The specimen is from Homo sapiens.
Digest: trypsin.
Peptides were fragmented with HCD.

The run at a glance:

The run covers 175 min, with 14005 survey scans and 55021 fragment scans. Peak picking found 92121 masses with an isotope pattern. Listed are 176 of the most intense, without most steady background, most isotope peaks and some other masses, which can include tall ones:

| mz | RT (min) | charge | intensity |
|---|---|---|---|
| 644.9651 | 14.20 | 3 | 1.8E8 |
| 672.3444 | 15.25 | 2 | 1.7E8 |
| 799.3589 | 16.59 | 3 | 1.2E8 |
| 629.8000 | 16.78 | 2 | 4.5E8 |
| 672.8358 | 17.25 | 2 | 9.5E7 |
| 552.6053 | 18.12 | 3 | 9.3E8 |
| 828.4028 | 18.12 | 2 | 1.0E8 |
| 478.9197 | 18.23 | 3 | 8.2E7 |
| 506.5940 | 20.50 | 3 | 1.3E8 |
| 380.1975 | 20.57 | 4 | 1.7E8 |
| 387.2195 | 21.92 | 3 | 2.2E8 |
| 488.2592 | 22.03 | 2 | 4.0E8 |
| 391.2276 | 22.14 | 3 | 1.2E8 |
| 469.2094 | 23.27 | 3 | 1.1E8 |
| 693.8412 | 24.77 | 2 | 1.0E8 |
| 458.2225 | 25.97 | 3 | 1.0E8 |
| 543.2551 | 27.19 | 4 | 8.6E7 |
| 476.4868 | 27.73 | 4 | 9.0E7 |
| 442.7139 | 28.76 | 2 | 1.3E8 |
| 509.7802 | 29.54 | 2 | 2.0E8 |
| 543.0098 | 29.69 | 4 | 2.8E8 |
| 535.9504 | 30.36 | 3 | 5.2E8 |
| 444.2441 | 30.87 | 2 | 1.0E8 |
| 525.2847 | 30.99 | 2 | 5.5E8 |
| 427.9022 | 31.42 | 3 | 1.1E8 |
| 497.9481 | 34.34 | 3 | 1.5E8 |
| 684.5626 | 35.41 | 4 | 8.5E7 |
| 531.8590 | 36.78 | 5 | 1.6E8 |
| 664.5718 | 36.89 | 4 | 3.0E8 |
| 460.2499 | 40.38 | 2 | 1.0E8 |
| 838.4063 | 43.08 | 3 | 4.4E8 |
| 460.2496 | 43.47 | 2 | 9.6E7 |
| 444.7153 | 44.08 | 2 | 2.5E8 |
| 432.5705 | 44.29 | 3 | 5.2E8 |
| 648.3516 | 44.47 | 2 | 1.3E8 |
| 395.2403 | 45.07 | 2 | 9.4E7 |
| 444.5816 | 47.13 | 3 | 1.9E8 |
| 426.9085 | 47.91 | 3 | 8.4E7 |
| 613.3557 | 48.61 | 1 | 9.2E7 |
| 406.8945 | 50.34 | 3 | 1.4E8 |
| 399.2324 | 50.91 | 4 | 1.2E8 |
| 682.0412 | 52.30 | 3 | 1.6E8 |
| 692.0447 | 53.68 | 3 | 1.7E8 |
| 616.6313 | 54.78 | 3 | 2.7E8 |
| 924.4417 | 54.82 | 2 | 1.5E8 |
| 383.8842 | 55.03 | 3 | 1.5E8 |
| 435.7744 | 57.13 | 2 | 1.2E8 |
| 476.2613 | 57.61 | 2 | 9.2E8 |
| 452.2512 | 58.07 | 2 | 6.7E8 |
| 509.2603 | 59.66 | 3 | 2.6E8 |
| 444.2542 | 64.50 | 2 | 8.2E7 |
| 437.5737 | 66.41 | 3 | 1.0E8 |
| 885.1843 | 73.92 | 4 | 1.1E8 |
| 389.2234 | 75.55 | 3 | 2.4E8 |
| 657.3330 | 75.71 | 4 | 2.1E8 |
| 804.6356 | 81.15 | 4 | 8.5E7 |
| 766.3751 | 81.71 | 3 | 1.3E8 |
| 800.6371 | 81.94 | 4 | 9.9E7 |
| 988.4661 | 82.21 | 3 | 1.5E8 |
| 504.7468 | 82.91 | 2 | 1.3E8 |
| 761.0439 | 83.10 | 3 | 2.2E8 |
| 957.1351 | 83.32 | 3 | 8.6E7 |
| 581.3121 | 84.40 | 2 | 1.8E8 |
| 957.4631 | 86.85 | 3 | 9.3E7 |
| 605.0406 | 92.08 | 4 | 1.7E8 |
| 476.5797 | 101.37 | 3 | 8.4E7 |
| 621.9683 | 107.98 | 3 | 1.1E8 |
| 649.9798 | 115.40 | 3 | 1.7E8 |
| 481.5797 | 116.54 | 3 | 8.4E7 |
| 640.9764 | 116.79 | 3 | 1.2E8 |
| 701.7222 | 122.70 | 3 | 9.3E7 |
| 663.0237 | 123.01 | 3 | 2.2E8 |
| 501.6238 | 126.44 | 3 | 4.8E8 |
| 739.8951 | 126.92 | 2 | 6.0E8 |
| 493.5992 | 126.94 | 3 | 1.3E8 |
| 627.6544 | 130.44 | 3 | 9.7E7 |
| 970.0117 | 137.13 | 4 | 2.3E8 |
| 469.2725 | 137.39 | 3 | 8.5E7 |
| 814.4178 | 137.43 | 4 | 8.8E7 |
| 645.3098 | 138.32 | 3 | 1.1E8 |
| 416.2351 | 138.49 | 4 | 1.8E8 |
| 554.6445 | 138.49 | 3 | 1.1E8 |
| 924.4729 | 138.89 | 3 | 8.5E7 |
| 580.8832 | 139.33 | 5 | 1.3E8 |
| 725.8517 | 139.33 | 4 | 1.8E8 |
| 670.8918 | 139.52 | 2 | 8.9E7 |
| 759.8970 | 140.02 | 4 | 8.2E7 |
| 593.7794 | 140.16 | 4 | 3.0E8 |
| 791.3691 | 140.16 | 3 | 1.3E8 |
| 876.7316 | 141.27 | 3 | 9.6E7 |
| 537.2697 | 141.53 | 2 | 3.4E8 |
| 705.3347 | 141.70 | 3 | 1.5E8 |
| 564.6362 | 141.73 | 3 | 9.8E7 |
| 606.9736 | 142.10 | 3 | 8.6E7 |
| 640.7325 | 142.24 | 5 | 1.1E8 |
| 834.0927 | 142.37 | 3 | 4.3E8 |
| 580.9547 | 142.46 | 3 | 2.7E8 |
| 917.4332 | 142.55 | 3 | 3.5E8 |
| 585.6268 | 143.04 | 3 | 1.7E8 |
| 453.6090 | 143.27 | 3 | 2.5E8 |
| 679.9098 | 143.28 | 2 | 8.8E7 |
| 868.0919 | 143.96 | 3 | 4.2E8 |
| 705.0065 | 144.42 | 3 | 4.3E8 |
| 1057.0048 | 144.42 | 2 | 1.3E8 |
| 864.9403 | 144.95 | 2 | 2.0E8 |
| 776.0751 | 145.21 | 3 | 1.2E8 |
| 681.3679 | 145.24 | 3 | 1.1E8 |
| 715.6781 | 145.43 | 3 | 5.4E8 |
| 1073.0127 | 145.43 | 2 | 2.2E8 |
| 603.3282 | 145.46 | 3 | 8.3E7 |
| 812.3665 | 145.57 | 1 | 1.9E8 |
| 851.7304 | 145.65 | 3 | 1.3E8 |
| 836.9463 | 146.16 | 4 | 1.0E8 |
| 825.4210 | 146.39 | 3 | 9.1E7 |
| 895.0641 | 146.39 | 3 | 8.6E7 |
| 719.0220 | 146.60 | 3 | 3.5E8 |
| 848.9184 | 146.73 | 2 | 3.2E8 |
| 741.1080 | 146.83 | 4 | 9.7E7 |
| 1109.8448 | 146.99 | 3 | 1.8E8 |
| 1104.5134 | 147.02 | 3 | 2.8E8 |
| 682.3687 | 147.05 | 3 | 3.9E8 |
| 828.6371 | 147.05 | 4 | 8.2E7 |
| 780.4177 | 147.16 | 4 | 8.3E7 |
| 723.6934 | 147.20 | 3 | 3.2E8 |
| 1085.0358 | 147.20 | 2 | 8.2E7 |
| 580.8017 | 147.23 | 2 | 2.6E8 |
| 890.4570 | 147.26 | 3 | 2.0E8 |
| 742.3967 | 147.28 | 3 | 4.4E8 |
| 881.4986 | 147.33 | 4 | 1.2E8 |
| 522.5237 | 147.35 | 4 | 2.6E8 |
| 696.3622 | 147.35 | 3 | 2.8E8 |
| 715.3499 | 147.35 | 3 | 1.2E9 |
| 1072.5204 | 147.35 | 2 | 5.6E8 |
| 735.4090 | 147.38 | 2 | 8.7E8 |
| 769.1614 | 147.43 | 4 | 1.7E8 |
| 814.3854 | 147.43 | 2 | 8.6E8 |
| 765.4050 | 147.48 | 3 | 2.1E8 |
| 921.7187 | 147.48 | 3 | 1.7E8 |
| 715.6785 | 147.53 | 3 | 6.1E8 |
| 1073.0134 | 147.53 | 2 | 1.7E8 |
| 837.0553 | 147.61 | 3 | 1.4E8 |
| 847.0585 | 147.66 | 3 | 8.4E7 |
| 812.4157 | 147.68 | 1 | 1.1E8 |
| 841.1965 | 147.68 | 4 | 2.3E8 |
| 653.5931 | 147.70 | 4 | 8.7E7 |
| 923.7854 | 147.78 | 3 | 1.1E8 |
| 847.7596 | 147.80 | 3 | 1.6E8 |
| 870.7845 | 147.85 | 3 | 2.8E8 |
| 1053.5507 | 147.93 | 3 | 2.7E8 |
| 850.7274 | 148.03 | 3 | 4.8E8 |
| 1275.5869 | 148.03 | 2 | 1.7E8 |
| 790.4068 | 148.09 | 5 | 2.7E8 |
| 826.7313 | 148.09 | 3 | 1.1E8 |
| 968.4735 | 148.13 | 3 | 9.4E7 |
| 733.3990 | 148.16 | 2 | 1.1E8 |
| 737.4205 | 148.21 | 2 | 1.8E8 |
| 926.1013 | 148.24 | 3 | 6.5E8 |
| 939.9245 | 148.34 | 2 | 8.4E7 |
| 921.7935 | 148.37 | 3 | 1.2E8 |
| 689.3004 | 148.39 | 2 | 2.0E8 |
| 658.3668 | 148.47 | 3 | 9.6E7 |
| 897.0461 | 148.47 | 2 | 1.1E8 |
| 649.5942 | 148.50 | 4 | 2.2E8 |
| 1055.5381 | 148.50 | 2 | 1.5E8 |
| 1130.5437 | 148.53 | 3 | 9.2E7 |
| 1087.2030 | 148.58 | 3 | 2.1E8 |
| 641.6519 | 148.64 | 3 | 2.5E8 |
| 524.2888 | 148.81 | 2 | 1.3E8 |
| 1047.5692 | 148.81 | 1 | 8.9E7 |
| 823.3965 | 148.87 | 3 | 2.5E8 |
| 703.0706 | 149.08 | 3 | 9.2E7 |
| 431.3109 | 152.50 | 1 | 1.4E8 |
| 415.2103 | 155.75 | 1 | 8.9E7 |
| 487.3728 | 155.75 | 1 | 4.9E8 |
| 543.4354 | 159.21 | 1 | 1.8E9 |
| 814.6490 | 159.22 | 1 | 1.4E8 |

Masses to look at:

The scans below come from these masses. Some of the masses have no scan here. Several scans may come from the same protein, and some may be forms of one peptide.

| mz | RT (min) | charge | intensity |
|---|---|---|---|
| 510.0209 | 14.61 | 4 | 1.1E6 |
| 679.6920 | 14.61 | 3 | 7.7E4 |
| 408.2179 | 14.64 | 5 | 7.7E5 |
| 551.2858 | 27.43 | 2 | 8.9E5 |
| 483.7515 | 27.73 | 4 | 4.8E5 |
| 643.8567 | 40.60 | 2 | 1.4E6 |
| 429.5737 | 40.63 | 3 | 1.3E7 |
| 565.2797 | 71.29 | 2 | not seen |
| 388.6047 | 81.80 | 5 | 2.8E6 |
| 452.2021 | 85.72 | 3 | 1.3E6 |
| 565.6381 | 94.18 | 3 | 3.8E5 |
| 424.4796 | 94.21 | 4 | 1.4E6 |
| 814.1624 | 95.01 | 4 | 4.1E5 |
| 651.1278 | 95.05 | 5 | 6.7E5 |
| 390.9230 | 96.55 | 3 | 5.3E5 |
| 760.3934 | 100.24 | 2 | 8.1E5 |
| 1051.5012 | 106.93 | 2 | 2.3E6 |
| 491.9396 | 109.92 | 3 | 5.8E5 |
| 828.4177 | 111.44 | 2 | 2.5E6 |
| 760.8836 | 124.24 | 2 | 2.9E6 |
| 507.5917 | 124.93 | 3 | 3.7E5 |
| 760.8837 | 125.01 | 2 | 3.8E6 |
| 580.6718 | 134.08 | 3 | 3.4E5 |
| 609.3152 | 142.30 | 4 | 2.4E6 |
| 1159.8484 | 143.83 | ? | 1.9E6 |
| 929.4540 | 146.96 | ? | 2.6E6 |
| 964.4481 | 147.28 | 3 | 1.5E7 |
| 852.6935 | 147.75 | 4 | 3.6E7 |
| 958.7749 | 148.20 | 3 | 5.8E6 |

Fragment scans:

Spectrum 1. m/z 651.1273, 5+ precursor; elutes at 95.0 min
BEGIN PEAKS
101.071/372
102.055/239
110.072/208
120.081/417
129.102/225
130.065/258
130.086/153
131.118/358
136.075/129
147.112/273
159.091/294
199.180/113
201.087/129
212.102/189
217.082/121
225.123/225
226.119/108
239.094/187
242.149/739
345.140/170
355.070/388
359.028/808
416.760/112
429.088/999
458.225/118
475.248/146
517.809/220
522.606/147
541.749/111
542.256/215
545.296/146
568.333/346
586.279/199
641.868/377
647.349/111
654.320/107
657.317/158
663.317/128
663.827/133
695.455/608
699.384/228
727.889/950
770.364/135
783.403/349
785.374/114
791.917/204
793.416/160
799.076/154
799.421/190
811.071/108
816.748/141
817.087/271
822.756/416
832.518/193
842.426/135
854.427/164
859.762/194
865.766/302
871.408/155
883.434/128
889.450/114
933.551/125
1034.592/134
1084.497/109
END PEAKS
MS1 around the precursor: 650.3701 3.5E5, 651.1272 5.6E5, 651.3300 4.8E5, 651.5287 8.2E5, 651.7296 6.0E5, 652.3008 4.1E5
Interpretation: LQTDQAEASRPQWGTQGDFTTTHPRPVVK (0.99)
Protein: Calcium-dependent secretion activator 2 (CADPS2, Q86UW7)
Explained peaks: 101.071 (Imm-Q) | 102.055 (Imm-E) | 110.072 (Imm-H) | 120.081 (Imm-F) | 129.102 (y1-H2O) | 130.086 (y1-NH3) | 147.112 (y1) | 159.091 (Imm-W) | 201.087 (internal AE) | 217.082 (internal TD) | 225.123 (b2-NH3) | 226.119 (internal PQ) | 242.149 (b2) | 345.140 (internal QTD) | 416.760 (y7++) | 458.225 (b4) | 517.809 (y9++) | 542.256 (b10-NH3++) | 568.333 (y10++) | 586.279 (b5) | 641.868 (y11++) | 654.320 (b12-H2O++) | 657.317 (b6) | 663.317 (b12++) | 695.455 (y6) | 699.384 (y12++) | 727.889 (y13++) | 783.403 (y14-NH3++) | 791.917 (y14++) | 799.076 (y21+++) | 822.756 (y22+++) | 832.518 (y7) | 865.766 (y23+++) | 889.450 (y24+++) | 933.551 (y8) | 1034.592 (y9)

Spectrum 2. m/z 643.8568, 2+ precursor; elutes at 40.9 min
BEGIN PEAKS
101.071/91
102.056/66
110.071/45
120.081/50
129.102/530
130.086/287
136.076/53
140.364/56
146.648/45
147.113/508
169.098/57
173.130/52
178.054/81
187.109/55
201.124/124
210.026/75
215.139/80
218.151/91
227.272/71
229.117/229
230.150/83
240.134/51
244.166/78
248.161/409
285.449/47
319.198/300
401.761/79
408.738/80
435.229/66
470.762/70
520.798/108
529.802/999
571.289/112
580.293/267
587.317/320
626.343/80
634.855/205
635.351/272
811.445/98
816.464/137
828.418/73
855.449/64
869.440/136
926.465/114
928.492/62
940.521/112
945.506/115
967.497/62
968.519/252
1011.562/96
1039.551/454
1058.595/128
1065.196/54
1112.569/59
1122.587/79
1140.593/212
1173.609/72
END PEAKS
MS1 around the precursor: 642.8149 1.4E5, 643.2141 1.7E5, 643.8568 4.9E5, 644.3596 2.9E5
Interpretation: IDLENRQVATK (0.99)
Protein: Ras-related protein Rab-7a (RAB7A, P51149)
Explained peaks: 101.071 (Imm-Q) | 102.056 (Imm-E) | 129.102 (y1-H2O) | 130.086 (y1-NH3) | 147.113 (y1) | 201.124 (a2) | 229.117 (b2) | 230.150 (y2-H2O) | 248.161 (y2) | 319.198 (y3) | 408.738 (y7++) | 435.229 (b7++) | 520.798 (y9-H2O++) | 529.802 (y9++) | 587.317 (y10++) | 634.855 (p-H2O++) | 635.351 (p-NH3++) | 816.464 (y7) | 869.440 (b7) | 928.492 (y8-NH3) | 940.521 (a8) | 945.506 (y8) | 968.519 (b8) | 1011.562 (a9) | 1039.551 (b9) | 1058.595 (y9) | 1122.587 (b10-H2O) | 1140.593 (b10) | 1173.609 (y10)

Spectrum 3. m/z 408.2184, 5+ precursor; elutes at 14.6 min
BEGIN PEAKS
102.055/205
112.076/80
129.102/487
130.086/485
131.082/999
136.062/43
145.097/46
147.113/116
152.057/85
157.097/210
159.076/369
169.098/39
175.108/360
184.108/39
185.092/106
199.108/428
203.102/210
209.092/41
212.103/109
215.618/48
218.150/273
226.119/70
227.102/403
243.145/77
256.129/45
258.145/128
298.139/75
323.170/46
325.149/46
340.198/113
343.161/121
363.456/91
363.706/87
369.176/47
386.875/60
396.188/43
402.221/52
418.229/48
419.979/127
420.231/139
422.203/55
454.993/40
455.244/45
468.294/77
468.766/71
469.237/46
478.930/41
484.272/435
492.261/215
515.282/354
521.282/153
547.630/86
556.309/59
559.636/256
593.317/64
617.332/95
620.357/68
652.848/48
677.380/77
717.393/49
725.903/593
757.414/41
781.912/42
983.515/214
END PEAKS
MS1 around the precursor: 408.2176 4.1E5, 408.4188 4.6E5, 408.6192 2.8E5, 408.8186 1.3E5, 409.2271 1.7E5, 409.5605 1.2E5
Interpretation: SATTPEPNKKPENKPAEAK (0.99)
Protein: Gamma-aminobutyric acid receptor subunit alpha-2 (GABRA2, P47869)
Explained peaks: 102.055 (Imm-E) | 129.102 (y1-H2O) | 130.086 (y1-NH3) | 131.082 (a2) | 147.113 (y1) | 159.076 (b2) | 169.098 (internal PA) | 175.108 (internal TT-CO) | 184.108 (internal PN-CO) | 185.092 (internal TT-H2O) | 199.108 (internal TP) | 203.102 (internal TT) | 209.092 (internal PE-H2O) | 212.103 (internal PN) | 218.150 (y2) | 227.102 (internal PE) | 243.145 (internal NK) | 258.145 (y5++) | 298.139 (internal PAE) | 340.198 (internal PNK) | 343.161 (b4-H2O) | 369.176 (internal PAEA) | 418.229 (y4) | 468.294 (internal PNKK) | 469.237 (internal EPNK) | 484.272 (y13+++) | 492.261 (y9++) | 515.282 (y5) | 556.309 (y10++) | 559.636 (y15+++) | 593.317 (y16+++) | 620.357 (y11++) | 677.380 (y12++) | 717.393 (y13-NH3++) | 725.903 (y13++) | 757.414 (y7) | 781.912 (y14-NH3++) | 983.515 (y9)

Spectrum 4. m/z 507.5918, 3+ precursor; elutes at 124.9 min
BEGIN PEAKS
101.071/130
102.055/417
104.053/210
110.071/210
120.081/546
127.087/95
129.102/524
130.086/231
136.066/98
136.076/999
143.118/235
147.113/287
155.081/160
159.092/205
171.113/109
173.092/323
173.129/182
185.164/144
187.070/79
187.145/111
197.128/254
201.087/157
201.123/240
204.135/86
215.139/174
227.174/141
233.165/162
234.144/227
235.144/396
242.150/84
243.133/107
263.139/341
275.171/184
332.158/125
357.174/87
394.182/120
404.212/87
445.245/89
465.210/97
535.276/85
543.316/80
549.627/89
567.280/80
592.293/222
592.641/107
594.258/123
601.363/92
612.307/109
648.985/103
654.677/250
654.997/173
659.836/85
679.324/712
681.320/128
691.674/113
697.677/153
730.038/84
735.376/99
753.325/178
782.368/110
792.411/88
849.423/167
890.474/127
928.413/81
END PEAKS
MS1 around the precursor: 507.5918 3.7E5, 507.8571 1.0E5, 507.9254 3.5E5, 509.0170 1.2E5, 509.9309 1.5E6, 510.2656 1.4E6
Interpretation: ADIGIAMGISGSDVSK (0.99)
Protein: Sodium/potassium-transporting ATPase subunit alpha-2 (ATP1A2, P50993) (or a close relative)
Explained peaks: 104.053 (Imm-M) | 129.102 (y1-H2O) | 130.086 (y1-NH3) | 147.113 (y1) | 187.070 (b2) | 234.144 (y2) | 357.174 (b4) | 535.276 (y5) | 592.293 (y6) | 679.324 (y7) | 792.411 (y8) | 849.423 (y9)

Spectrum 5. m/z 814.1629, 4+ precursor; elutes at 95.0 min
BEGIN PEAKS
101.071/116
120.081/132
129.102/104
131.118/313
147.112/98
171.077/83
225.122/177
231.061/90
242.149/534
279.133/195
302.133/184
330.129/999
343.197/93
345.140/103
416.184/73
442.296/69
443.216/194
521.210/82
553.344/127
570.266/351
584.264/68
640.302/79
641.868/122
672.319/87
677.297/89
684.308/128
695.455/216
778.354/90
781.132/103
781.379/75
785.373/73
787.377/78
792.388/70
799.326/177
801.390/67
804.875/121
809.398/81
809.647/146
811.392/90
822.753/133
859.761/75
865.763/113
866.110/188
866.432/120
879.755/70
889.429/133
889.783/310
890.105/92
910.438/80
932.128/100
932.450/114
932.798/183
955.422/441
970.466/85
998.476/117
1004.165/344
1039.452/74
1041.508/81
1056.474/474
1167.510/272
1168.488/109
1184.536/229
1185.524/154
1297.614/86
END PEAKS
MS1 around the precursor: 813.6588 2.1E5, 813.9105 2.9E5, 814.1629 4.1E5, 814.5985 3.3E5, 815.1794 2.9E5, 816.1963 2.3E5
Interpretation: LQTDQAEASRPQWGTQGDFTTTHPRPVVK at M+2 (0.90)
Protein: Calcium-dependent secretion activator 2 (CADPS2, Q86UW7)
Explained peaks: 101.071 (Imm-Q) | 120.081 (Imm-F) | 129.102 (y1-H2O) | 147.112 (y1) | 225.122 (b2-NH3) | 242.149 (b2) | 343.197 (b3) | 345.140 (internal QTD) | 442.296 (y4) | 570.266 (internal PQWGT) | 640.302 (b6-NH3) | 641.868 (y11++) | 695.455 (y6) | 809.398 (p-NH3++++) | 809.647 (p-NH3++++ 13C) | 822.753 (y22+++) | 865.763 (y23+++) | 932.128 (y25+++) | 970.466 (y26+++) | 1004.165 (y27+++)

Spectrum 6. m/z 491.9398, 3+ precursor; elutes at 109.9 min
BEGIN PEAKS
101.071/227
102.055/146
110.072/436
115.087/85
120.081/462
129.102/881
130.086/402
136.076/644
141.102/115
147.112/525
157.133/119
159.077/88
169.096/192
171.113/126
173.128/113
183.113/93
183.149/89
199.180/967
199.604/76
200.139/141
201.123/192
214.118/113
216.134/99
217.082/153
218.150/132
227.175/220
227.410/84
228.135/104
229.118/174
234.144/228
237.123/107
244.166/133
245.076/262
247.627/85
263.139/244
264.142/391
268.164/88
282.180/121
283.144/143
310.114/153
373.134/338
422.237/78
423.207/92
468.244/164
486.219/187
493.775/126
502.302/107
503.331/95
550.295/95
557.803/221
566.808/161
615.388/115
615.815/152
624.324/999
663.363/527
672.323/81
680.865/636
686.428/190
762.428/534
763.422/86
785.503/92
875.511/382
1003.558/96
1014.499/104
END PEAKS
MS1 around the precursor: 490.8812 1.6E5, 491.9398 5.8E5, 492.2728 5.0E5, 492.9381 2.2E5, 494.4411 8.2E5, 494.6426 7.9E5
Interpretation: IIDEQLVC(+57.02)RLSK (0.99)
Protein: Interferon-induced protein 44-like (IFI44L, Q53G44)
Explained peaks: 101.071 (Imm-Q) | 102.055 (Imm-E) | 129.102 (y1-H2O) | 130.086 (y1-NH3) | 147.112 (y1) | 173.128 (internal LS-CO) | 183.113 (internal LS-H2O) | 199.180 (a2) | 201.123 (internal LS) | 216.134 (y2-H2O) | 217.082 (internal DE-CO) | 227.175 (b2) | 229.118 (internal ID) | 234.144 (y2) | 245.076 (internal DE) | 373.134 (internal DEQ) | 486.219 (internal IDEQ) | 493.775 (y8-NH3++) | 503.331 (y4) | 557.803 (y9-H2O++) | 566.808 (y9++) | 615.815 (y10-NH3++) | 624.324 (y10++) | 663.363 (y5) | 680.865 (y11++) | 762.428 (y6) | 875.511 (y7)

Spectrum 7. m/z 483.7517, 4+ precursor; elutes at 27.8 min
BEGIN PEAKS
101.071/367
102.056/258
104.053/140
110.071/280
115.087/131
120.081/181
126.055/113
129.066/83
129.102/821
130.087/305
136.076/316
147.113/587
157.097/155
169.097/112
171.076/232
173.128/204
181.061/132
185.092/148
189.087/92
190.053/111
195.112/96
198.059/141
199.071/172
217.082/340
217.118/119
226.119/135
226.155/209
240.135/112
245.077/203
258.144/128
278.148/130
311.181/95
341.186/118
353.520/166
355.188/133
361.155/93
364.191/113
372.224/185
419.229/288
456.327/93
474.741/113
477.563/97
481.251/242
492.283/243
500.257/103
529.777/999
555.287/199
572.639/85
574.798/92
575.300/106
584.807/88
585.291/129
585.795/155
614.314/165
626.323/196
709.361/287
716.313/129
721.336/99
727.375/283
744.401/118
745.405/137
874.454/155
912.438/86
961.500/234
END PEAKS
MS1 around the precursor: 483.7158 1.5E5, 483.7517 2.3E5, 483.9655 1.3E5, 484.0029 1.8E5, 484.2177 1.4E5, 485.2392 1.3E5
Interpretation: ESSLRATQPSENDKLQK at M+1 (0.90)
Protein: A-kinase anchor protein 9 (AKAP9, Q99996)
Explained peaks: 101.071 (Imm-Q) | 102.056 (a1) | 129.102 (y1-H2O) | 130.087 (y1-NH3) | 147.113 (y1) | 189.087 (a2) | 199.071 (b2-H2O) | 217.082 (b2) | 258.144 (y2-NH3) | 278.148 (b5-H2O++) | 353.520 (y9+++) | 364.191 (b7-H2O++) | 481.251 (y8++) | 529.777 (y9++) | 555.287 (b5-H2O) | 584.807 (y10-H2O++) | 585.291 (y10-NH3++) | 585.795 (y10-NH3++ 13C) | 626.323 (b6-H2O) | 727.375 (b7-H2O) | 874.454 (y7) | 961.500 (y8)

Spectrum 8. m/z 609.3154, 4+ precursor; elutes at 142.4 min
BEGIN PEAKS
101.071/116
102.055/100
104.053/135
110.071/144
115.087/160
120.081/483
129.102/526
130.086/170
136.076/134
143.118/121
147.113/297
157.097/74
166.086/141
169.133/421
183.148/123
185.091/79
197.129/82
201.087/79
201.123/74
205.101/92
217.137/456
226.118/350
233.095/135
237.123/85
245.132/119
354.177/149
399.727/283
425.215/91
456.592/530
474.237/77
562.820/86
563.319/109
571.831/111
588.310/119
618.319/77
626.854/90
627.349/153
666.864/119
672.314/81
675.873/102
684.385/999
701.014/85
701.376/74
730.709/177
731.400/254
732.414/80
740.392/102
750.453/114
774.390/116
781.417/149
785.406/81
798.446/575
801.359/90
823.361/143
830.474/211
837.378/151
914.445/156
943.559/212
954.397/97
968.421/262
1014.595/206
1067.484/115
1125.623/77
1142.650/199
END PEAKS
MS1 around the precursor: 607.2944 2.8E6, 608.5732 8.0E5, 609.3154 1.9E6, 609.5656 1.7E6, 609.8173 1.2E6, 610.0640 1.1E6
Interpretation: IMDSFKN(+0.98)MVPQQALVIREGEK (0.95)
Protein: Sodium/potassium-transporting ATPase subunit alpha-2 (ATP1A2, P50993)
Explained peaks: 101.071 (Imm-Q) | 102.055 (Imm-E) | 104.053 (Imm-M) | 120.081 (Imm-F) | 129.102 (y1-H2O) | 130.086 (y1-NH3) | 147.113 (y1) | 169.133 (internal VP-CO) | 197.129 (internal VP) | 217.137 (a2) | 226.118 (internal PQ) | 245.132 (b2) | 354.177 (internal PQQ) | 425.215 (internal PQQA) | 456.592 (y12+++) | 474.237 (internal KN(+0.98)MV) | 562.820 (y10-H2O++) | 563.319 (y10-NH3++) | 571.831 (y10++) | 618.319 (y5) | 626.854 (y11-H2O++) | 627.349 (y11-NH3++) | 675.873 (y12-NH3++) | 684.385 (y12++) | 730.709 (y19+++) | 731.400 (y6) | 774.390 (y20+++) | 830.474 (y7) | 837.378 (b7) | 943.559 (y8) | 968.421 (b8) | 1014.595 (y9) | 1067.484 (b9) | 1125.623 (y10-NH3) | 1142.650 (y10)

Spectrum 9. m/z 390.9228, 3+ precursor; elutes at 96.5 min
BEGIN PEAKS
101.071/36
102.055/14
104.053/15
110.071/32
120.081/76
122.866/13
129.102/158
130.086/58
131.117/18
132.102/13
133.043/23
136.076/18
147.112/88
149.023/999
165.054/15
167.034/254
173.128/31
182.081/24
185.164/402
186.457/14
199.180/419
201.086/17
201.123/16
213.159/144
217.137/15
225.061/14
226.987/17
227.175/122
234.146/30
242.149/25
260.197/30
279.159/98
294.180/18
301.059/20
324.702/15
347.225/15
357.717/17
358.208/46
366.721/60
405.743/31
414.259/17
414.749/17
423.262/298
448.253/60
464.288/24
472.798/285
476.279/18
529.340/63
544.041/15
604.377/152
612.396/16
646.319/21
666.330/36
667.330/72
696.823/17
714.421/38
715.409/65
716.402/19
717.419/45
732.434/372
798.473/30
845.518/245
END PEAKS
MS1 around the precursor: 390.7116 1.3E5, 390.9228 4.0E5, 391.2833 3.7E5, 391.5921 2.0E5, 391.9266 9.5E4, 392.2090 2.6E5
Interpretation: LLVLQTRLSK (0.99)
Protein: A-kinase anchor protein 9 (AKAP9, Q99996)
Explained peaks: 101.071 (Imm-Q) | 129.102 (y1-H2O) | 130.086 (y1-NH3) | 147.112 (y1) | 173.128 (internal LS-CO) | 185.164 (internal LV-CO) | 199.180 (a2) | 201.123 (internal LS) | 213.159 (internal LV) | 227.175 (b2) | 234.146 (y2) | 242.149 (internal LQ) | 294.180 (y5-NH3++) | 347.225 (y3) | 357.717 (y6-H2O++) | 358.208 (y6-NH3++) | 366.721 (y6++) | 414.259 (y7-H2O++) | 414.749 (y7-NH3++) | 423.262 (y7++) | 464.288 (y8-NH3++) | 472.798 (y8++) | 529.340 (y9++) | 604.377 (y5) | 714.421 (y6-H2O) | 715.409 (y6-NH3) | 732.434 (y6) | 845.518 (y7)

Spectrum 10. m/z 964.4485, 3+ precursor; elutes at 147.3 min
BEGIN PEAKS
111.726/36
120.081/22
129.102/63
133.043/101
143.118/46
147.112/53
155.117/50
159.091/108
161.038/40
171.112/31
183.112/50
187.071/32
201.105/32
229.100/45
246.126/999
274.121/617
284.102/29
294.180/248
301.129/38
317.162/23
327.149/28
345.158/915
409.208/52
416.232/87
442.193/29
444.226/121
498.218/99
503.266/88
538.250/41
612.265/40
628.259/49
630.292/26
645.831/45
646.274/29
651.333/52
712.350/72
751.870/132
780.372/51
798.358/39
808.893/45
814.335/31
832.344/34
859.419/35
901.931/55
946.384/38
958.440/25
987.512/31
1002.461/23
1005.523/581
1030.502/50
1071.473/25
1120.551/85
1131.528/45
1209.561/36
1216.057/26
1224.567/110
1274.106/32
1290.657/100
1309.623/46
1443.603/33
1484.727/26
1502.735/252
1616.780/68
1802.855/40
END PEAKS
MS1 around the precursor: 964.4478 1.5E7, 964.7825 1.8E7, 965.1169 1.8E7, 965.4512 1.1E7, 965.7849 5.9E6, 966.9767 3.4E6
Interpretation: C(+57.02)IAVGESDGSIWNPDGIDPKELEDFK (0.99)
Protein: Glutamate dehydrogenase 1, mitochondrial (GLUD1, P00367) (or a close relative)
Explained peaks: 120.081 (Imm-F) | 129.102 (y1-H2O) | 133.043 (a1) | 143.118 (internal AV-CO) | 147.112 (y1) | 159.091 (Imm-W) | 171.112 (internal AV) | 187.071 (internal GE) | 246.126 (a2) | 274.121 (b2) | 294.180 (y2) | 301.129 (internal WN) | 317.162 (a3) | 327.149 (b3-H2O) | 345.158 (b3) | 409.208 (y3) | 416.232 (a4) | 444.226 (b4) | 498.218 (internal PDGID) | 503.266 (y8++) | 538.250 (y4) | 630.292 (b6) | 645.831 (y11++) | 651.333 (y5) | 712.350 (internal PKELED) | 751.870 (y13++) | 780.372 (y6) | 808.893 (y14++) | 814.335 (b8-H2O) | 832.344 (b8) | 901.931 (y15++) | 958.440 (p-H2O+++) | 987.512 (y8-H2O) | 1005.523 (y8) | 1030.502 (y18++) | 1071.473 (b11-H2O) | 1120.551 (y9) | 1131.528 (y20++) | 1216.057 (y22-NH3++) | 1224.567 (y22++) | 1274.106 (y23++) | 1290.657 (y11) | 1309.623 (y24++) | 1484.727 (y13-H2O) | 1502.735 (y13) | 1616.780 (y14) | 1802.855 (y15)

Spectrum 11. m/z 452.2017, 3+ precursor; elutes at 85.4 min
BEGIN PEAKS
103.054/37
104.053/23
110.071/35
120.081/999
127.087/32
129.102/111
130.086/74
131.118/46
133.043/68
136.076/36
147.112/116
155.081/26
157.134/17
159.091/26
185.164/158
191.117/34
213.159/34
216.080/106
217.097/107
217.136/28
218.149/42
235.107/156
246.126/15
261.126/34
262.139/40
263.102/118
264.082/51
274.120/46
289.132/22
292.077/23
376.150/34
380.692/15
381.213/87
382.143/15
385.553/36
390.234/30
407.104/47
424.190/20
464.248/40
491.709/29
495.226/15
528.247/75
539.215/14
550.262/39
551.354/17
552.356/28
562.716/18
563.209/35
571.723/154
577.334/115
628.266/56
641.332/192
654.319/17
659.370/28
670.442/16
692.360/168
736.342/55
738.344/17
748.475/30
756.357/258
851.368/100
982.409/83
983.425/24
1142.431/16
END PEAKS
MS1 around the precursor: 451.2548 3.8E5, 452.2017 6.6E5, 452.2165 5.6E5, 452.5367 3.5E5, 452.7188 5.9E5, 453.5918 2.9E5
Interpretation: VLC(+57.02)MDWC(+57.02)KDK (0.99)
Protein: Guanine nucleotide-binding protein subunit beta-5 (GNB5, O14775)
Explained peaks: 104.053 (Imm-M) | 129.102 (y1-H2O) | 130.086 (y1-NH3) | 133.043 (Imm-C(cam)) | 147.112 (y1) | 159.091 (Imm-W) | 185.164 (a2) | 213.159 (b2) | 262.139 (y2) | 390.234 (y3) | 407.104 (internal C(+57.02)MD) | 491.709 (y7++) | 550.262 (y4) | 562.716 (y8-H2O++) | 563.209 (y8-NH3++) | 571.723 (y8++) | 628.266 (y9++) | 736.342 (y5) | 851.368 (y6) | 982.409 (y7) | 1142.431 (y8)

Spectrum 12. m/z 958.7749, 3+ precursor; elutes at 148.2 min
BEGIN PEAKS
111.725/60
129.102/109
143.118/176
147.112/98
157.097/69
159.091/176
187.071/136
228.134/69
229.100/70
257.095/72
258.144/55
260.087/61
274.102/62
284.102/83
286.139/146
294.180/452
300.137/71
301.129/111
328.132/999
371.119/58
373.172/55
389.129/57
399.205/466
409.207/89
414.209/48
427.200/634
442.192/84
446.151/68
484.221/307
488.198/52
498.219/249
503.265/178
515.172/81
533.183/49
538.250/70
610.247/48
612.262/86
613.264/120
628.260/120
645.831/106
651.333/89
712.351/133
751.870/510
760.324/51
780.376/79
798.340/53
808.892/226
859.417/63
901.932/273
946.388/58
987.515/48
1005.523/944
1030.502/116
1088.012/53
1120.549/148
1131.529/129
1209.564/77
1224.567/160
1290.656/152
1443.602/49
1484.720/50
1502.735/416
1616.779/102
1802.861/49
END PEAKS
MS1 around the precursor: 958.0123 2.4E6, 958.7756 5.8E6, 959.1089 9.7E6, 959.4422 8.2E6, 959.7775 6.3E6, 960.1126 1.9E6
Compared with scan 10, the neutral mass is about 17.02 Da lighter. Shared peaks include scan 10's y13++, y14, y14++, y15, y15++, y18++, y20++ and y22++. Shifted by that mass: scan 10's b2 to 257.095, b3 to 328.132, b4 to 427.200, b6 to 613.264.
Interpretation: C(+39.99)IAVGESDGSIWNPDGIDPKELEDFK (0.75)
Protein: Glutamate dehydrogenase 1, mitochondrial (GLUD1, P00367) (or a close relative), if the peptide is right
Explained peaks: 129.102 (y1-H2O) | 147.112 (y1) | 157.097 (internal VG) | 159.091 (Imm-W) | 187.071 (internal GE) | 228.134 (internal AVG) | 229.100 (a2) | 257.095 (b2) | 258.144 (internal KE) | 260.087 (internal SDG) | 274.102 (internal GES) | 286.139 (internal VGE) | 294.180 (y2) | 300.137 (a3) | 301.129 (internal WN) | 328.132 (b3) | 373.172 (internal VGES) | 389.129 (internal GESD) | 399.205 (a4) | 409.207 (y3) | 427.200 (b4) | 484.221 (b5) | 498.219 (internal PDGID) | 503.265 (y8++) | 538.250 (y4) | 613.264 (b6) | 645.831 (y11++) | 651.333 (y5) | 712.351 (internal PKELED) | 751.870 (y13++) | 780.376 (y6) | 808.892 (y14++) | 901.932 (y15++) | 987.515 (y8-H2O) | 1005.523 (y8) | 1030.502 (y18++) | 1088.012 (y19++) | 1120.549 (y9) | 1131.529 (y20++) | 1224.567 (y22++) | 1290.656 (y11) | 1484.720 (y13-H2O) | 1502.735 (y13) | 1616.779 (y14) | 1802.861 (y15)

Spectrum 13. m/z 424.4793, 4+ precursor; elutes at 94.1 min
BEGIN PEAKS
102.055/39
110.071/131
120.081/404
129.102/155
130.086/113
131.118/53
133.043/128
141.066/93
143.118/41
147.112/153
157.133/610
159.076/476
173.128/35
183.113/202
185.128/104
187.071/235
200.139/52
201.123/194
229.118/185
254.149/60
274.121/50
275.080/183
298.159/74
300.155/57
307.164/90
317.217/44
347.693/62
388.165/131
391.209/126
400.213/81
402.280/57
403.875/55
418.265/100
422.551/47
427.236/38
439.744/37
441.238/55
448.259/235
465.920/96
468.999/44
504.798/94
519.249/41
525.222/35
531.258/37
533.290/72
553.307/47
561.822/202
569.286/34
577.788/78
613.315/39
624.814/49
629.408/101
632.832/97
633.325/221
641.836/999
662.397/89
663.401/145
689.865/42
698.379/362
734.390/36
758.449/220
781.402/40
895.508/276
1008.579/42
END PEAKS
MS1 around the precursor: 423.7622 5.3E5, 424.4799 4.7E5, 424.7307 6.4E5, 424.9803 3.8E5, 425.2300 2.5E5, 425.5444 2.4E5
Interpretation: LDALC(+57.02)NIHENIRVK (0.99)
Protein: Coatomer subunit alpha (COPA, P53621)
Explained peaks: 102.055 (Imm-E) | 110.071 (Imm-H) | 129.102 (y1-H2O) | 130.086 (y1-NH3) | 133.043 (Imm-C(cam)) | 147.112 (y1) | 157.133 (internal AL-CO) | 159.076 (internal DA-CO) | 185.128 (internal AL) | 187.071 (internal DA) | 201.123 (a2) | 229.118 (b2) | 274.121 (internal LC(+57.02)) | 275.080 (internal C(+57.02)N) | 300.155 (b3) | 388.165 (internal LC(+57.02)N) | 402.280 (y3) | 439.744 (y7-NH3++) | 448.259 (y7++) | 465.920 (y11+++) | 504.798 (y8++) | 525.222 (internal C(+57.02)NIH) | 553.307 (y9-NH3++) | 561.822 (y9++) | 629.408 (y5) | 632.832 (y10-H2O++) | 633.325 (y10-NH3++) | 641.836 (y10++) | 689.865 (y11-NH3++) | 698.379 (y11++) | 758.449 (y6) | 895.508 (y7)

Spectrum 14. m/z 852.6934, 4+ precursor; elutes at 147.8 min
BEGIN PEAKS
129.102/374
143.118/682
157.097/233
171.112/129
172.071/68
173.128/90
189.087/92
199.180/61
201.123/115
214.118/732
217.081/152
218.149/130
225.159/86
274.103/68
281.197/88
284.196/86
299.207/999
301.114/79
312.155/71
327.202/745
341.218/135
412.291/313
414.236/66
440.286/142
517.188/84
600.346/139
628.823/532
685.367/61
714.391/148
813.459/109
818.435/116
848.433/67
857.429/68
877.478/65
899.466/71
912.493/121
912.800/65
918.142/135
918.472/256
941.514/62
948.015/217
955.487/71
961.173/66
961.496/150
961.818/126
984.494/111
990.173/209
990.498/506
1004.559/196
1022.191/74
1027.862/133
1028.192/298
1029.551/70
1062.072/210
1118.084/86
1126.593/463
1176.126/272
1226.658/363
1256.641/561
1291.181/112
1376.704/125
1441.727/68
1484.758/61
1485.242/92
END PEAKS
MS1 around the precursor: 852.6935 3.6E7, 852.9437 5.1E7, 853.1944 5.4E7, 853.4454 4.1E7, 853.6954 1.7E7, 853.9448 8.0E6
Interpretation: GVGIISEGNETVEDIAARLNIPMSQVNPREAK (0.99)
Protein: Sodium/potassium-transporting ATPase subunit alpha-2 (ATP1A2, P50993)
Explained peaks: 129.102 (a2) | 143.118 (internal GI-CO) | 157.097 (b2) | 171.112 (internal GI) | 172.071 (internal GN) | 189.087 (internal SE-CO) | 201.123 (y2-NH3) | 214.118 (b3) | 217.081 (internal SE) | 218.149 (y2) | 274.103 (internal SEG) | 284.196 (internal GII) | 299.207 (a4) | 301.114 (internal EGN) | 327.202 (b4) | 341.218 (internal LNI) | 412.291 (a5) | 440.286 (b5) | 600.346 (y5) | 628.823 (y11++) | 685.367 (y12++) | 714.391 (y6) | 813.459 (y7) | 848.433 (p-NH3++++) | 912.493 (y16++) | 918.142 (y25+++) | 918.472 (y25+++ 13C) | 941.514 (y8) | 948.015 (y17++) | 990.173 (y27+++) | 1004.559 (y18++) | 1027.862 (y28+++) | 1028.192 (y28+++ 13C) | 1062.072 (y19++) | 1118.084 (y20-NH3++) | 1126.593 (y20++) | 1176.126 (y21++) | 1226.658 (y22++) | 1256.641 (y11) | 1291.181 (y23++) | 1376.704 (y25++)

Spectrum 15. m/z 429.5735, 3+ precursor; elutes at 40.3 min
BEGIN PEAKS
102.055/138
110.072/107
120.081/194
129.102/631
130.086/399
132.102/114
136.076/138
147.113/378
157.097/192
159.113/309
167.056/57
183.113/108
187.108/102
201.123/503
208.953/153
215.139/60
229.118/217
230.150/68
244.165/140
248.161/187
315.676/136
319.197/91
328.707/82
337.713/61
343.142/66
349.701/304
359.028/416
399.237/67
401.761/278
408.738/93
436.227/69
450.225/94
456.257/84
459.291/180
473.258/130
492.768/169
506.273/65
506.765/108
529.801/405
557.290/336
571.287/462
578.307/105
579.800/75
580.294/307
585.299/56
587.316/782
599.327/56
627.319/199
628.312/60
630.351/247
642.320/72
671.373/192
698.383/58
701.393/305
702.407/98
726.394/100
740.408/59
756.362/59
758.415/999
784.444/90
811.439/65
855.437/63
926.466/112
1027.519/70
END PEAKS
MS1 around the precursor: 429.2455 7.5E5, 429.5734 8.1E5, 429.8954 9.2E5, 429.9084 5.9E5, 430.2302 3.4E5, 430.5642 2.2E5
Same neutral mass as scan 2, in a different charge state. Recurring here: that scan's b2, y1, y2, y3, y7++, y9++ and y10++.
Interpretation: IDLENRQVATK (0.99)
Protein: Ras-related protein Rab-7a (RAB7A, P51149)
Explained peaks: 102.055 (Imm-E) | 129.102 (y1-H2O) | 130.086 (y1-NH3) | 147.113 (y1) | 201.123 (a2) | 229.118 (b2) | 230.150 (y2-H2O) | 248.161 (y2) | 319.197 (y3) | 408.738 (y7++) | 473.258 (y8++) | 529.801 (y9++) | 578.307 (y10-H2O++) | 587.316 (y10++)

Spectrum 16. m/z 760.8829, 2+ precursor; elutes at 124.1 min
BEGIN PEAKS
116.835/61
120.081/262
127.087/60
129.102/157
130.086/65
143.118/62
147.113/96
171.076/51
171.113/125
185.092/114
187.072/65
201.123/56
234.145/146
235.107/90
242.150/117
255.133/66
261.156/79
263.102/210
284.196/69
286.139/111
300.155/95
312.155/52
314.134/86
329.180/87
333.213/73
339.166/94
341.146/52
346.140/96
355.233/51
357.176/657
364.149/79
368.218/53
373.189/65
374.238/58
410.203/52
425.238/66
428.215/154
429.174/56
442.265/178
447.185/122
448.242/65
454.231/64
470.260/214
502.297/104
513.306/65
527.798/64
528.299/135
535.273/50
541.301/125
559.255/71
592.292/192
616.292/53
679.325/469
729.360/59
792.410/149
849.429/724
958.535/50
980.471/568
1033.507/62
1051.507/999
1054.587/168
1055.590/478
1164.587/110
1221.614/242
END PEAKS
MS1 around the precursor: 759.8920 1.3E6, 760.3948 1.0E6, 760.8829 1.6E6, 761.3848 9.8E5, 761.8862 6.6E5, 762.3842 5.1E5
Same neutral mass as scan 4, in a different charge state. Shared peaks include that scan's b4, y1, y2, y5, y6, y7, y8 and y9.
Interpretation: ADIGIAMGISGSDVSK (0.99)
Protein: Sodium/potassium-transporting ATPase subunit alpha-2 (ATP1A2, P50993) (or a close relative)
Explained peaks: 129.102 (y1-H2O) | 130.086 (y1-NH3) | 143.118 (internal IG-CO) | 147.113 (y1) | 171.113 (internal IG) | 187.072 (b2) | 201.123 (internal IS) | 234.145 (y2) | 242.150 (internal GIA) | 284.196 (internal IGI) | 286.139 (internal DIG) | 300.155 (b3) | 329.180 (a4) | 333.213 (y3) | 339.166 (b4-H2O) | 355.233 (internal IGIA) | 357.176 (b4) | 373.189 (internal GIAM) | 442.265 (a5) | 448.242 (y4) | 470.260 (b5) | 513.306 (a6) | 535.273 (y5) | 541.301 (b6) | 592.292 (y6) | 679.325 (y7) | 729.360 (b8) | 792.410 (y8) | 849.429 (y9) | 980.471 (y10) | 1051.507 (y11) | 1164.587 (y12) | 1221.614 (y13)
Likely also present: FDTTPNELVQLNK [z=2] - 261.156 (y2) | 263.102 (b2) | 364.149 (b3) | 374.238 (y3) | 502.297 (y4) | 1054.587 (y9)

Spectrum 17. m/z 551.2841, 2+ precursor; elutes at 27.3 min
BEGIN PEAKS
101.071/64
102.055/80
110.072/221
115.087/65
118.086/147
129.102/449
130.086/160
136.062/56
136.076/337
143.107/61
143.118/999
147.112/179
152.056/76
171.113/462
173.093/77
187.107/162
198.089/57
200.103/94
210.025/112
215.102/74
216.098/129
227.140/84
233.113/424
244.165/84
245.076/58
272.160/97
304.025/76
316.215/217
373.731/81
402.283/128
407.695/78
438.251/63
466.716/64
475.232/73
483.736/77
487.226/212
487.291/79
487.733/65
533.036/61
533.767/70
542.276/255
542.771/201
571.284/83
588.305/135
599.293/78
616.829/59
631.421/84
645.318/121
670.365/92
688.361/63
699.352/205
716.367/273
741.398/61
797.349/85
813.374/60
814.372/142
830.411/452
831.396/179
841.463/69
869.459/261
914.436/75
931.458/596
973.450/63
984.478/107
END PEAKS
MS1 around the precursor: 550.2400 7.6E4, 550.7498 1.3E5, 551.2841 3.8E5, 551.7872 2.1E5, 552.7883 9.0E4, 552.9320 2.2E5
Interpretation: GLTNQRAQDV (0.99)
Protein: Sodium/potassium-transporting ATPase subunit alpha-2 (ATP1A2, P50993)
Explained peaks: 101.071 (Imm-Q) | 118.086 (y1) | 143.118 (a2) | 171.113 (b2) | 198.089 (internal TN-H2O) | 200.103 (internal AQ) | 215.102 (y2-H2O) | 216.098 (internal TN) | 233.113 (y2) | 244.165 (a3) | 272.160 (b3) | 483.736 (b9-H2O++) | 542.276 (p-H2O++) | 542.771 (p-NH3++) | 571.284 (y5-NH3) | 588.305 (y5) | 670.365 (b6) | 716.367 (y6) | 741.398 (b7) | 830.411 (y7) | 841.463 (a8) | 869.459 (b8) | 914.436 (y8-NH3) | 931.458 (y8) | 984.478 (b9)

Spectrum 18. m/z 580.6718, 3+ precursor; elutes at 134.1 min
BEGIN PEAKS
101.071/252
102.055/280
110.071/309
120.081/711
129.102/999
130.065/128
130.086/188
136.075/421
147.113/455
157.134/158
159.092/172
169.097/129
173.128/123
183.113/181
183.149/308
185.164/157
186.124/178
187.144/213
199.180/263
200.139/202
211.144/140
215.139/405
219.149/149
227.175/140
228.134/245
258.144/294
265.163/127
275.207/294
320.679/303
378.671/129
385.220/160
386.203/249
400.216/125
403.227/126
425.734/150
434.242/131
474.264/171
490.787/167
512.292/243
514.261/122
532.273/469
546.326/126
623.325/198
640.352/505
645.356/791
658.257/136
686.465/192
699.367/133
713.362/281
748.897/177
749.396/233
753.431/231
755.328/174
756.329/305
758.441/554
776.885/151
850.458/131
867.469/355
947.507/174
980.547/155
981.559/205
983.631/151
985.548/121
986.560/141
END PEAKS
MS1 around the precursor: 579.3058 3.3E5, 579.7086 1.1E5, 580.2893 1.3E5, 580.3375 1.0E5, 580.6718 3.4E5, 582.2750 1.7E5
Interpretation: QRNLQLNLLLEQQK at M+2 (0.99)
Protein: A-kinase anchor protein 9 (AKAP9, Q99996)
Explained peaks: 101.071 (a1) | 102.055 (Imm-E) | 129.102 (y1-H2O) | 130.086 (y1-NH3) | 147.113 (y1) | 258.144 (y2-NH3) | 320.679 (b5++) | 385.220 (y3-H2O) | 386.203 (y3-NH3) | 403.227 (y3) | 425.734 (b7-NH3++) | 434.242 (b7++) | 490.787 (b8++) | 512.292 (b4) | 514.261 (y4-H2O) | 532.273 (y4) | 623.325 (b5-NH3) | 640.352 (b5) | 645.356 (y5) | 753.431 (b6) | 758.441 (y6) | 850.458 (b7-NH3) | 867.469 (b7) | 980.547 (b8) | 985.548 (y8) | 986.560 (y8 13C)

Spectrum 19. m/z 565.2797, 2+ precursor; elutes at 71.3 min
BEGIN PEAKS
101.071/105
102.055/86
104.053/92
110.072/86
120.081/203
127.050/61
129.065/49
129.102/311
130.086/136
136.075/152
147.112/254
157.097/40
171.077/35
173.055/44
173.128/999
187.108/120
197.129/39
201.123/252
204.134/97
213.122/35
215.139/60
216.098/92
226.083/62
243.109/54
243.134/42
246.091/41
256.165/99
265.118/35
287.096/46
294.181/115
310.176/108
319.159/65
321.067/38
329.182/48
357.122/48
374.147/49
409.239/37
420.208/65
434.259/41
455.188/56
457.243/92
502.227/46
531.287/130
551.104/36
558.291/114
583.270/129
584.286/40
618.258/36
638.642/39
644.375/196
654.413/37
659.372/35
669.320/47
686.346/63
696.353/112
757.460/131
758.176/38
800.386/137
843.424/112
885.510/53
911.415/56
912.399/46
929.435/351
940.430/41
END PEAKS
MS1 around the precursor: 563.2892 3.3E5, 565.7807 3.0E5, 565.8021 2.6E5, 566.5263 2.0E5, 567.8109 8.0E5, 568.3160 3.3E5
Interpretation: SLENQTYFK (0.99)
Protein: A-kinase anchor protein 9 (AKAP9, Q99996)
Explained peaks: 101.071 (Imm-Q) | 102.055 (Imm-E) | 120.081 (Imm-F) | 129.102 (y1-H2O) | 130.086 (y1-NH3) | 136.075 (Imm-Y) | 147.112 (y1) | 173.128 (a2) | 201.123 (b2) | 215.139 (internal LE-CO) | 243.109 (internal NQ) | 243.134 (internal LE) | 265.118 (internal TY) | 294.181 (y2) | 457.243 (y3) | 558.291 (y4) | 669.320 (y5-NH3) | 686.346 (y5) | 800.386 (y6) | 929.435 (y7)

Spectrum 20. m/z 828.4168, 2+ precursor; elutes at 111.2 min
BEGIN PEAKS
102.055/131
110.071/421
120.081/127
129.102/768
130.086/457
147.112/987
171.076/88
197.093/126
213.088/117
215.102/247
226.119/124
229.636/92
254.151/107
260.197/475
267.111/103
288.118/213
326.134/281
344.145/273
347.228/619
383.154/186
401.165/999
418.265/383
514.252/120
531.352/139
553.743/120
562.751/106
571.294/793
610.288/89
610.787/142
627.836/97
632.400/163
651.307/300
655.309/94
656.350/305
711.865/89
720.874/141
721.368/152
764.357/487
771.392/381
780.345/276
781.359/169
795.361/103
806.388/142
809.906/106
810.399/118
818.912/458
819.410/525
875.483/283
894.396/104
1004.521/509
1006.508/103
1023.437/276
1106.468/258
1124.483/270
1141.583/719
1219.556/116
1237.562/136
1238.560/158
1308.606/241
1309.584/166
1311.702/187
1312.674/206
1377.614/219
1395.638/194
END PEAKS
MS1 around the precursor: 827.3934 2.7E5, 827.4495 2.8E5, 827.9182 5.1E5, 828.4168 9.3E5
Interpretation: (+43.01)-ATEGLHENETLASLK (0.75)
Protein: Guanine nucleotide-binding protein subunit beta-5 (GNB5, O14775), if the peptide is right
Explained peaks: 102.055 (Imm-E) | 110.071 (Imm-H) | 129.102 (y1-H2O) | 130.086 (y1-NH3) | 147.112 (y1) | 260.197 (y2) | 267.111 (internal HE) | 288.118 (internal TEG) | 347.228 (y3) | 418.265 (y4) | 531.352 (y5) | 571.294 (y10++) | 610.787 (b11-H2O++) | 627.836 (y11++) | 632.400 (y6) | 655.309 (b12++) | 656.350 (y12++) | 711.865 (y13-H2O++) | 720.874 (y13++) | 771.392 (y14++) | 819.410 (p-H2O++) | 875.483 (y8) | 1004.521 (y9) | 1141.583 (y10) | 1238.560 (b11) | 1309.584 (b12) | 1311.702 (y12)

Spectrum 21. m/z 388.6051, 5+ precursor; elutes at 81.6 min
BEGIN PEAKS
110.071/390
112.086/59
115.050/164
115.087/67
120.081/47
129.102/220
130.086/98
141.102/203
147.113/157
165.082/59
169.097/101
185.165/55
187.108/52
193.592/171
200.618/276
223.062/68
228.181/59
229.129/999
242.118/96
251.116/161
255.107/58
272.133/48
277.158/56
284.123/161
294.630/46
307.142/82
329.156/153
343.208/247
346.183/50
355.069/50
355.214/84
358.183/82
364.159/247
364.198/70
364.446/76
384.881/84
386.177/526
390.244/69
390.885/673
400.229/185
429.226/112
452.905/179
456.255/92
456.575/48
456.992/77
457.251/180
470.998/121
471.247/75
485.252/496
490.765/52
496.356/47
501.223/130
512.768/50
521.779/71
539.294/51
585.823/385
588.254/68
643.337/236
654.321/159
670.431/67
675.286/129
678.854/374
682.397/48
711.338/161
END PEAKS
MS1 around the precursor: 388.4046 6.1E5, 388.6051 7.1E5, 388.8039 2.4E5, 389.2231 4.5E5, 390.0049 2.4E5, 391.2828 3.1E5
Interpretation: GGDRVPADLRIISSHGC(+57.02)K at M+1 (0.99)
Protein: Sodium/potassium-transporting ATPase subunit alpha-2 (ATP1A2, P50993)
Explained peaks: 110.071 (Imm-H) | 112.086 (Imm-R-NH3) | 115.050 (b2) | 129.102 (y1-H2O) | 130.086 (y1-NH3) | 141.102 (internal PA-CO) | 147.113 (y1) | 169.097 (internal PA) | 193.592 (b4++) | 251.116 (y4++) | 272.133 (internal DR) | 284.123 (internal PAD) | 294.630 (y5++) | 307.142 (y2) | 329.156 (internal GDR) | 358.183 (a4) | 386.177 (b4) | 390.885 (y10+++) | 429.226 (y11+++) | 452.905 (y12+++) | 456.255 (internal ADLR) | 485.252 (p++++) | 496.356 (internal LRII) | 501.223 (y4) | 585.823 (y10++) | 588.254 (y5) | 643.337 (y11++) | 675.286 (y6) | 678.854 (y12++)

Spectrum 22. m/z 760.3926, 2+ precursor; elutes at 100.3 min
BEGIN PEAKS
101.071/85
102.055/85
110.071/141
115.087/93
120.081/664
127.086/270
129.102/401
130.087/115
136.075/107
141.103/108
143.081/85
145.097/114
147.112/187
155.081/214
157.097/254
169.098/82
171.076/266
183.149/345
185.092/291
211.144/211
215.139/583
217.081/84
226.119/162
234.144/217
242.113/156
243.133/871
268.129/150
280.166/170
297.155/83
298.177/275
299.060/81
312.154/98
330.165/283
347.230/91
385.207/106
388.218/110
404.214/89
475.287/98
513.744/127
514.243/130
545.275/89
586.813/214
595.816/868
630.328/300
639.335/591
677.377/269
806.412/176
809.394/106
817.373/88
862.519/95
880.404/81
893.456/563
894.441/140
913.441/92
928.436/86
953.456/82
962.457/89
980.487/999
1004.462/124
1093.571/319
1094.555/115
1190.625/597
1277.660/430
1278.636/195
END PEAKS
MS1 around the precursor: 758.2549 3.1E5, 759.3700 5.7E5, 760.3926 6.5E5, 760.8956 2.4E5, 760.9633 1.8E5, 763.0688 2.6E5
Interpretation: LESPLSSETTQLSK (0.99)
Protein: Small ribosomal subunit protein uS17m (MRPS17, Q9Y2R5)
Explained peaks: 101.071 (Imm-Q) | 102.055 (Imm-E) | 129.102 (y1-H2O) | 130.087 (y1-NH3) | 147.112 (y1) | 157.097 (internal SP-CO) | 183.149 (internal PL-CO) | 185.092 (internal SP) | 211.144 (internal PL) | 215.139 (a2) | 217.081 (internal ES) | 234.144 (y2) | 243.133 (b2) | 280.166 (internal SPL-H2O) | 298.177 (internal SPL) | 312.154 (b3-H2O) | 330.165 (b3) | 347.230 (y3) | 385.207 (internal SPLS) | 475.287 (y4) | 586.813 (y11-H2O++) | 595.816 (y11++) | 630.328 (y12-H2O++) | 639.335 (y12++) | 677.377 (y6) | 893.456 (y8) | 980.487 (y9) | 1093.571 (y10) | 1190.625 (y11) | 1277.660 (y12)

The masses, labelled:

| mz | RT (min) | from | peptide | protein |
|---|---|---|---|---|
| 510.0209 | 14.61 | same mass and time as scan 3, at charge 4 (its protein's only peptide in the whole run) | SATTPEPNKKPENKPAEAK | GABRA2 (rests on one peptide) |
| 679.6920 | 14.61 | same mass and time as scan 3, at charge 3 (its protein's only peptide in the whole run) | SATTPEPNKKPENKPAEAK | GABRA2 (rests on one peptide) |
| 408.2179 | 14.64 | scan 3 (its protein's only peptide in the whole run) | SATTPEPNKKPENKPAEAK | GABRA2 (rests on one peptide) |
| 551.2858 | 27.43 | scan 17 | GLTNQRAQDV | ATP1A2 |
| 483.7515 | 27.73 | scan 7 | ESSLRATQPSENDKLQK at M+1 | AKAP9 |
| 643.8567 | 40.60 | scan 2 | IDLENRQVATK | RAB7A |
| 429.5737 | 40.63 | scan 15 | IDLENRQVATK | RAB7A |
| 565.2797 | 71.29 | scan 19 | SLENQTYFK | AKAP9 |
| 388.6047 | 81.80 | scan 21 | GGDRVPADLRIISSHGC(+57.02)K at M+1 | ATP1A2 |
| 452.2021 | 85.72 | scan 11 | VLC(+57.02)MDWC(+57.02)KDK | GNB5 |
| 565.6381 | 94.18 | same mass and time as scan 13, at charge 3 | LDALC(+57.02)NIHENIRVK | COPA |
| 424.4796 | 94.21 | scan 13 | LDALC(+57.02)NIHENIRVK | COPA |
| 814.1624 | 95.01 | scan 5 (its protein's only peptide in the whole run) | LQTDQAEASRPQWGTQGDFTTTHPRPVVK at M+2 | CADPS2 (rests on one peptide) |
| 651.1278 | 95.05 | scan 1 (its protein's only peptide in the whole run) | LQTDQAEASRPQWGTQGDFTTTHPRPVVK | CADPS2 (rests on one peptide) |
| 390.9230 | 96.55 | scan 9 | LLVLQTRLSK | AKAP9 |
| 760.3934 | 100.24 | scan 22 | LESPLSSETTQLSK | MRPS17 |
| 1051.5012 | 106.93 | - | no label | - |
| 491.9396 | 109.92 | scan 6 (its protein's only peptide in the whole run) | IIDEQLVC(+57.02)RLSK | IFI44L (rests on one peptide) |
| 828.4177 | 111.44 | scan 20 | (+43.01)-ATEGLHENETLASLK (uncertain) | GNB5, if the peptide is right |
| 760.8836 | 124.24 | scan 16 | ADIGIAMGISGSDVSK | ATP1A2 (or a close relative) |
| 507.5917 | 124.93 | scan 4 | ADIGIAMGISGSDVSK | ATP1A2 (or a close relative) |
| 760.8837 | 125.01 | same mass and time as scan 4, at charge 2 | ADIGIAMGISGSDVSK | ATP1A2 (or a close relative) |
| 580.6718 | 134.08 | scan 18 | QRNLQLNLLLEQQK at M+2 | AKAP9 |
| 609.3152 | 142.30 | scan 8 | IMDSFKN(+0.98)MVPQQALVIREGEK | ATP1A2 |
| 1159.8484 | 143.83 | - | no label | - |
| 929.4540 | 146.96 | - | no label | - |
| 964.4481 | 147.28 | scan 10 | C(+57.02)IAVGESDGSIWNPDGIDPKELEDFK | GLUD1 (or a close relative) |
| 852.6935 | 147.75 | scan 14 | GVGIISEGNETVEDIAARLNIPMSQVNPREAK | ATP1A2 |
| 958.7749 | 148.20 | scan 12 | C(+39.99)IAVGESDGSIWNPDGIDPKELEDFK (uncertain) | GLUD1 (or a close relative), if the peptide is right |

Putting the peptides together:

- Scans 4, 8, 14, 16, 17 and 21: 5 peptides of Sodium/potassium-transporting ATPase subunit alpha-2 (ATP1A2, P50993). These scans cover residues 60-69, 155-175, 193-210, 627-658 and 725-740 of its 1020 residues. 1 of the peptides could also come from a close relative.
- Scans 7, 9, 18 and 19: 4 peptides of A-kinase anchor protein 9 (AKAP9, Q99996). These scans cover residues 1081-1097, 1270-1279, 2476-2484 and 3254-3267 of its 3907 residues.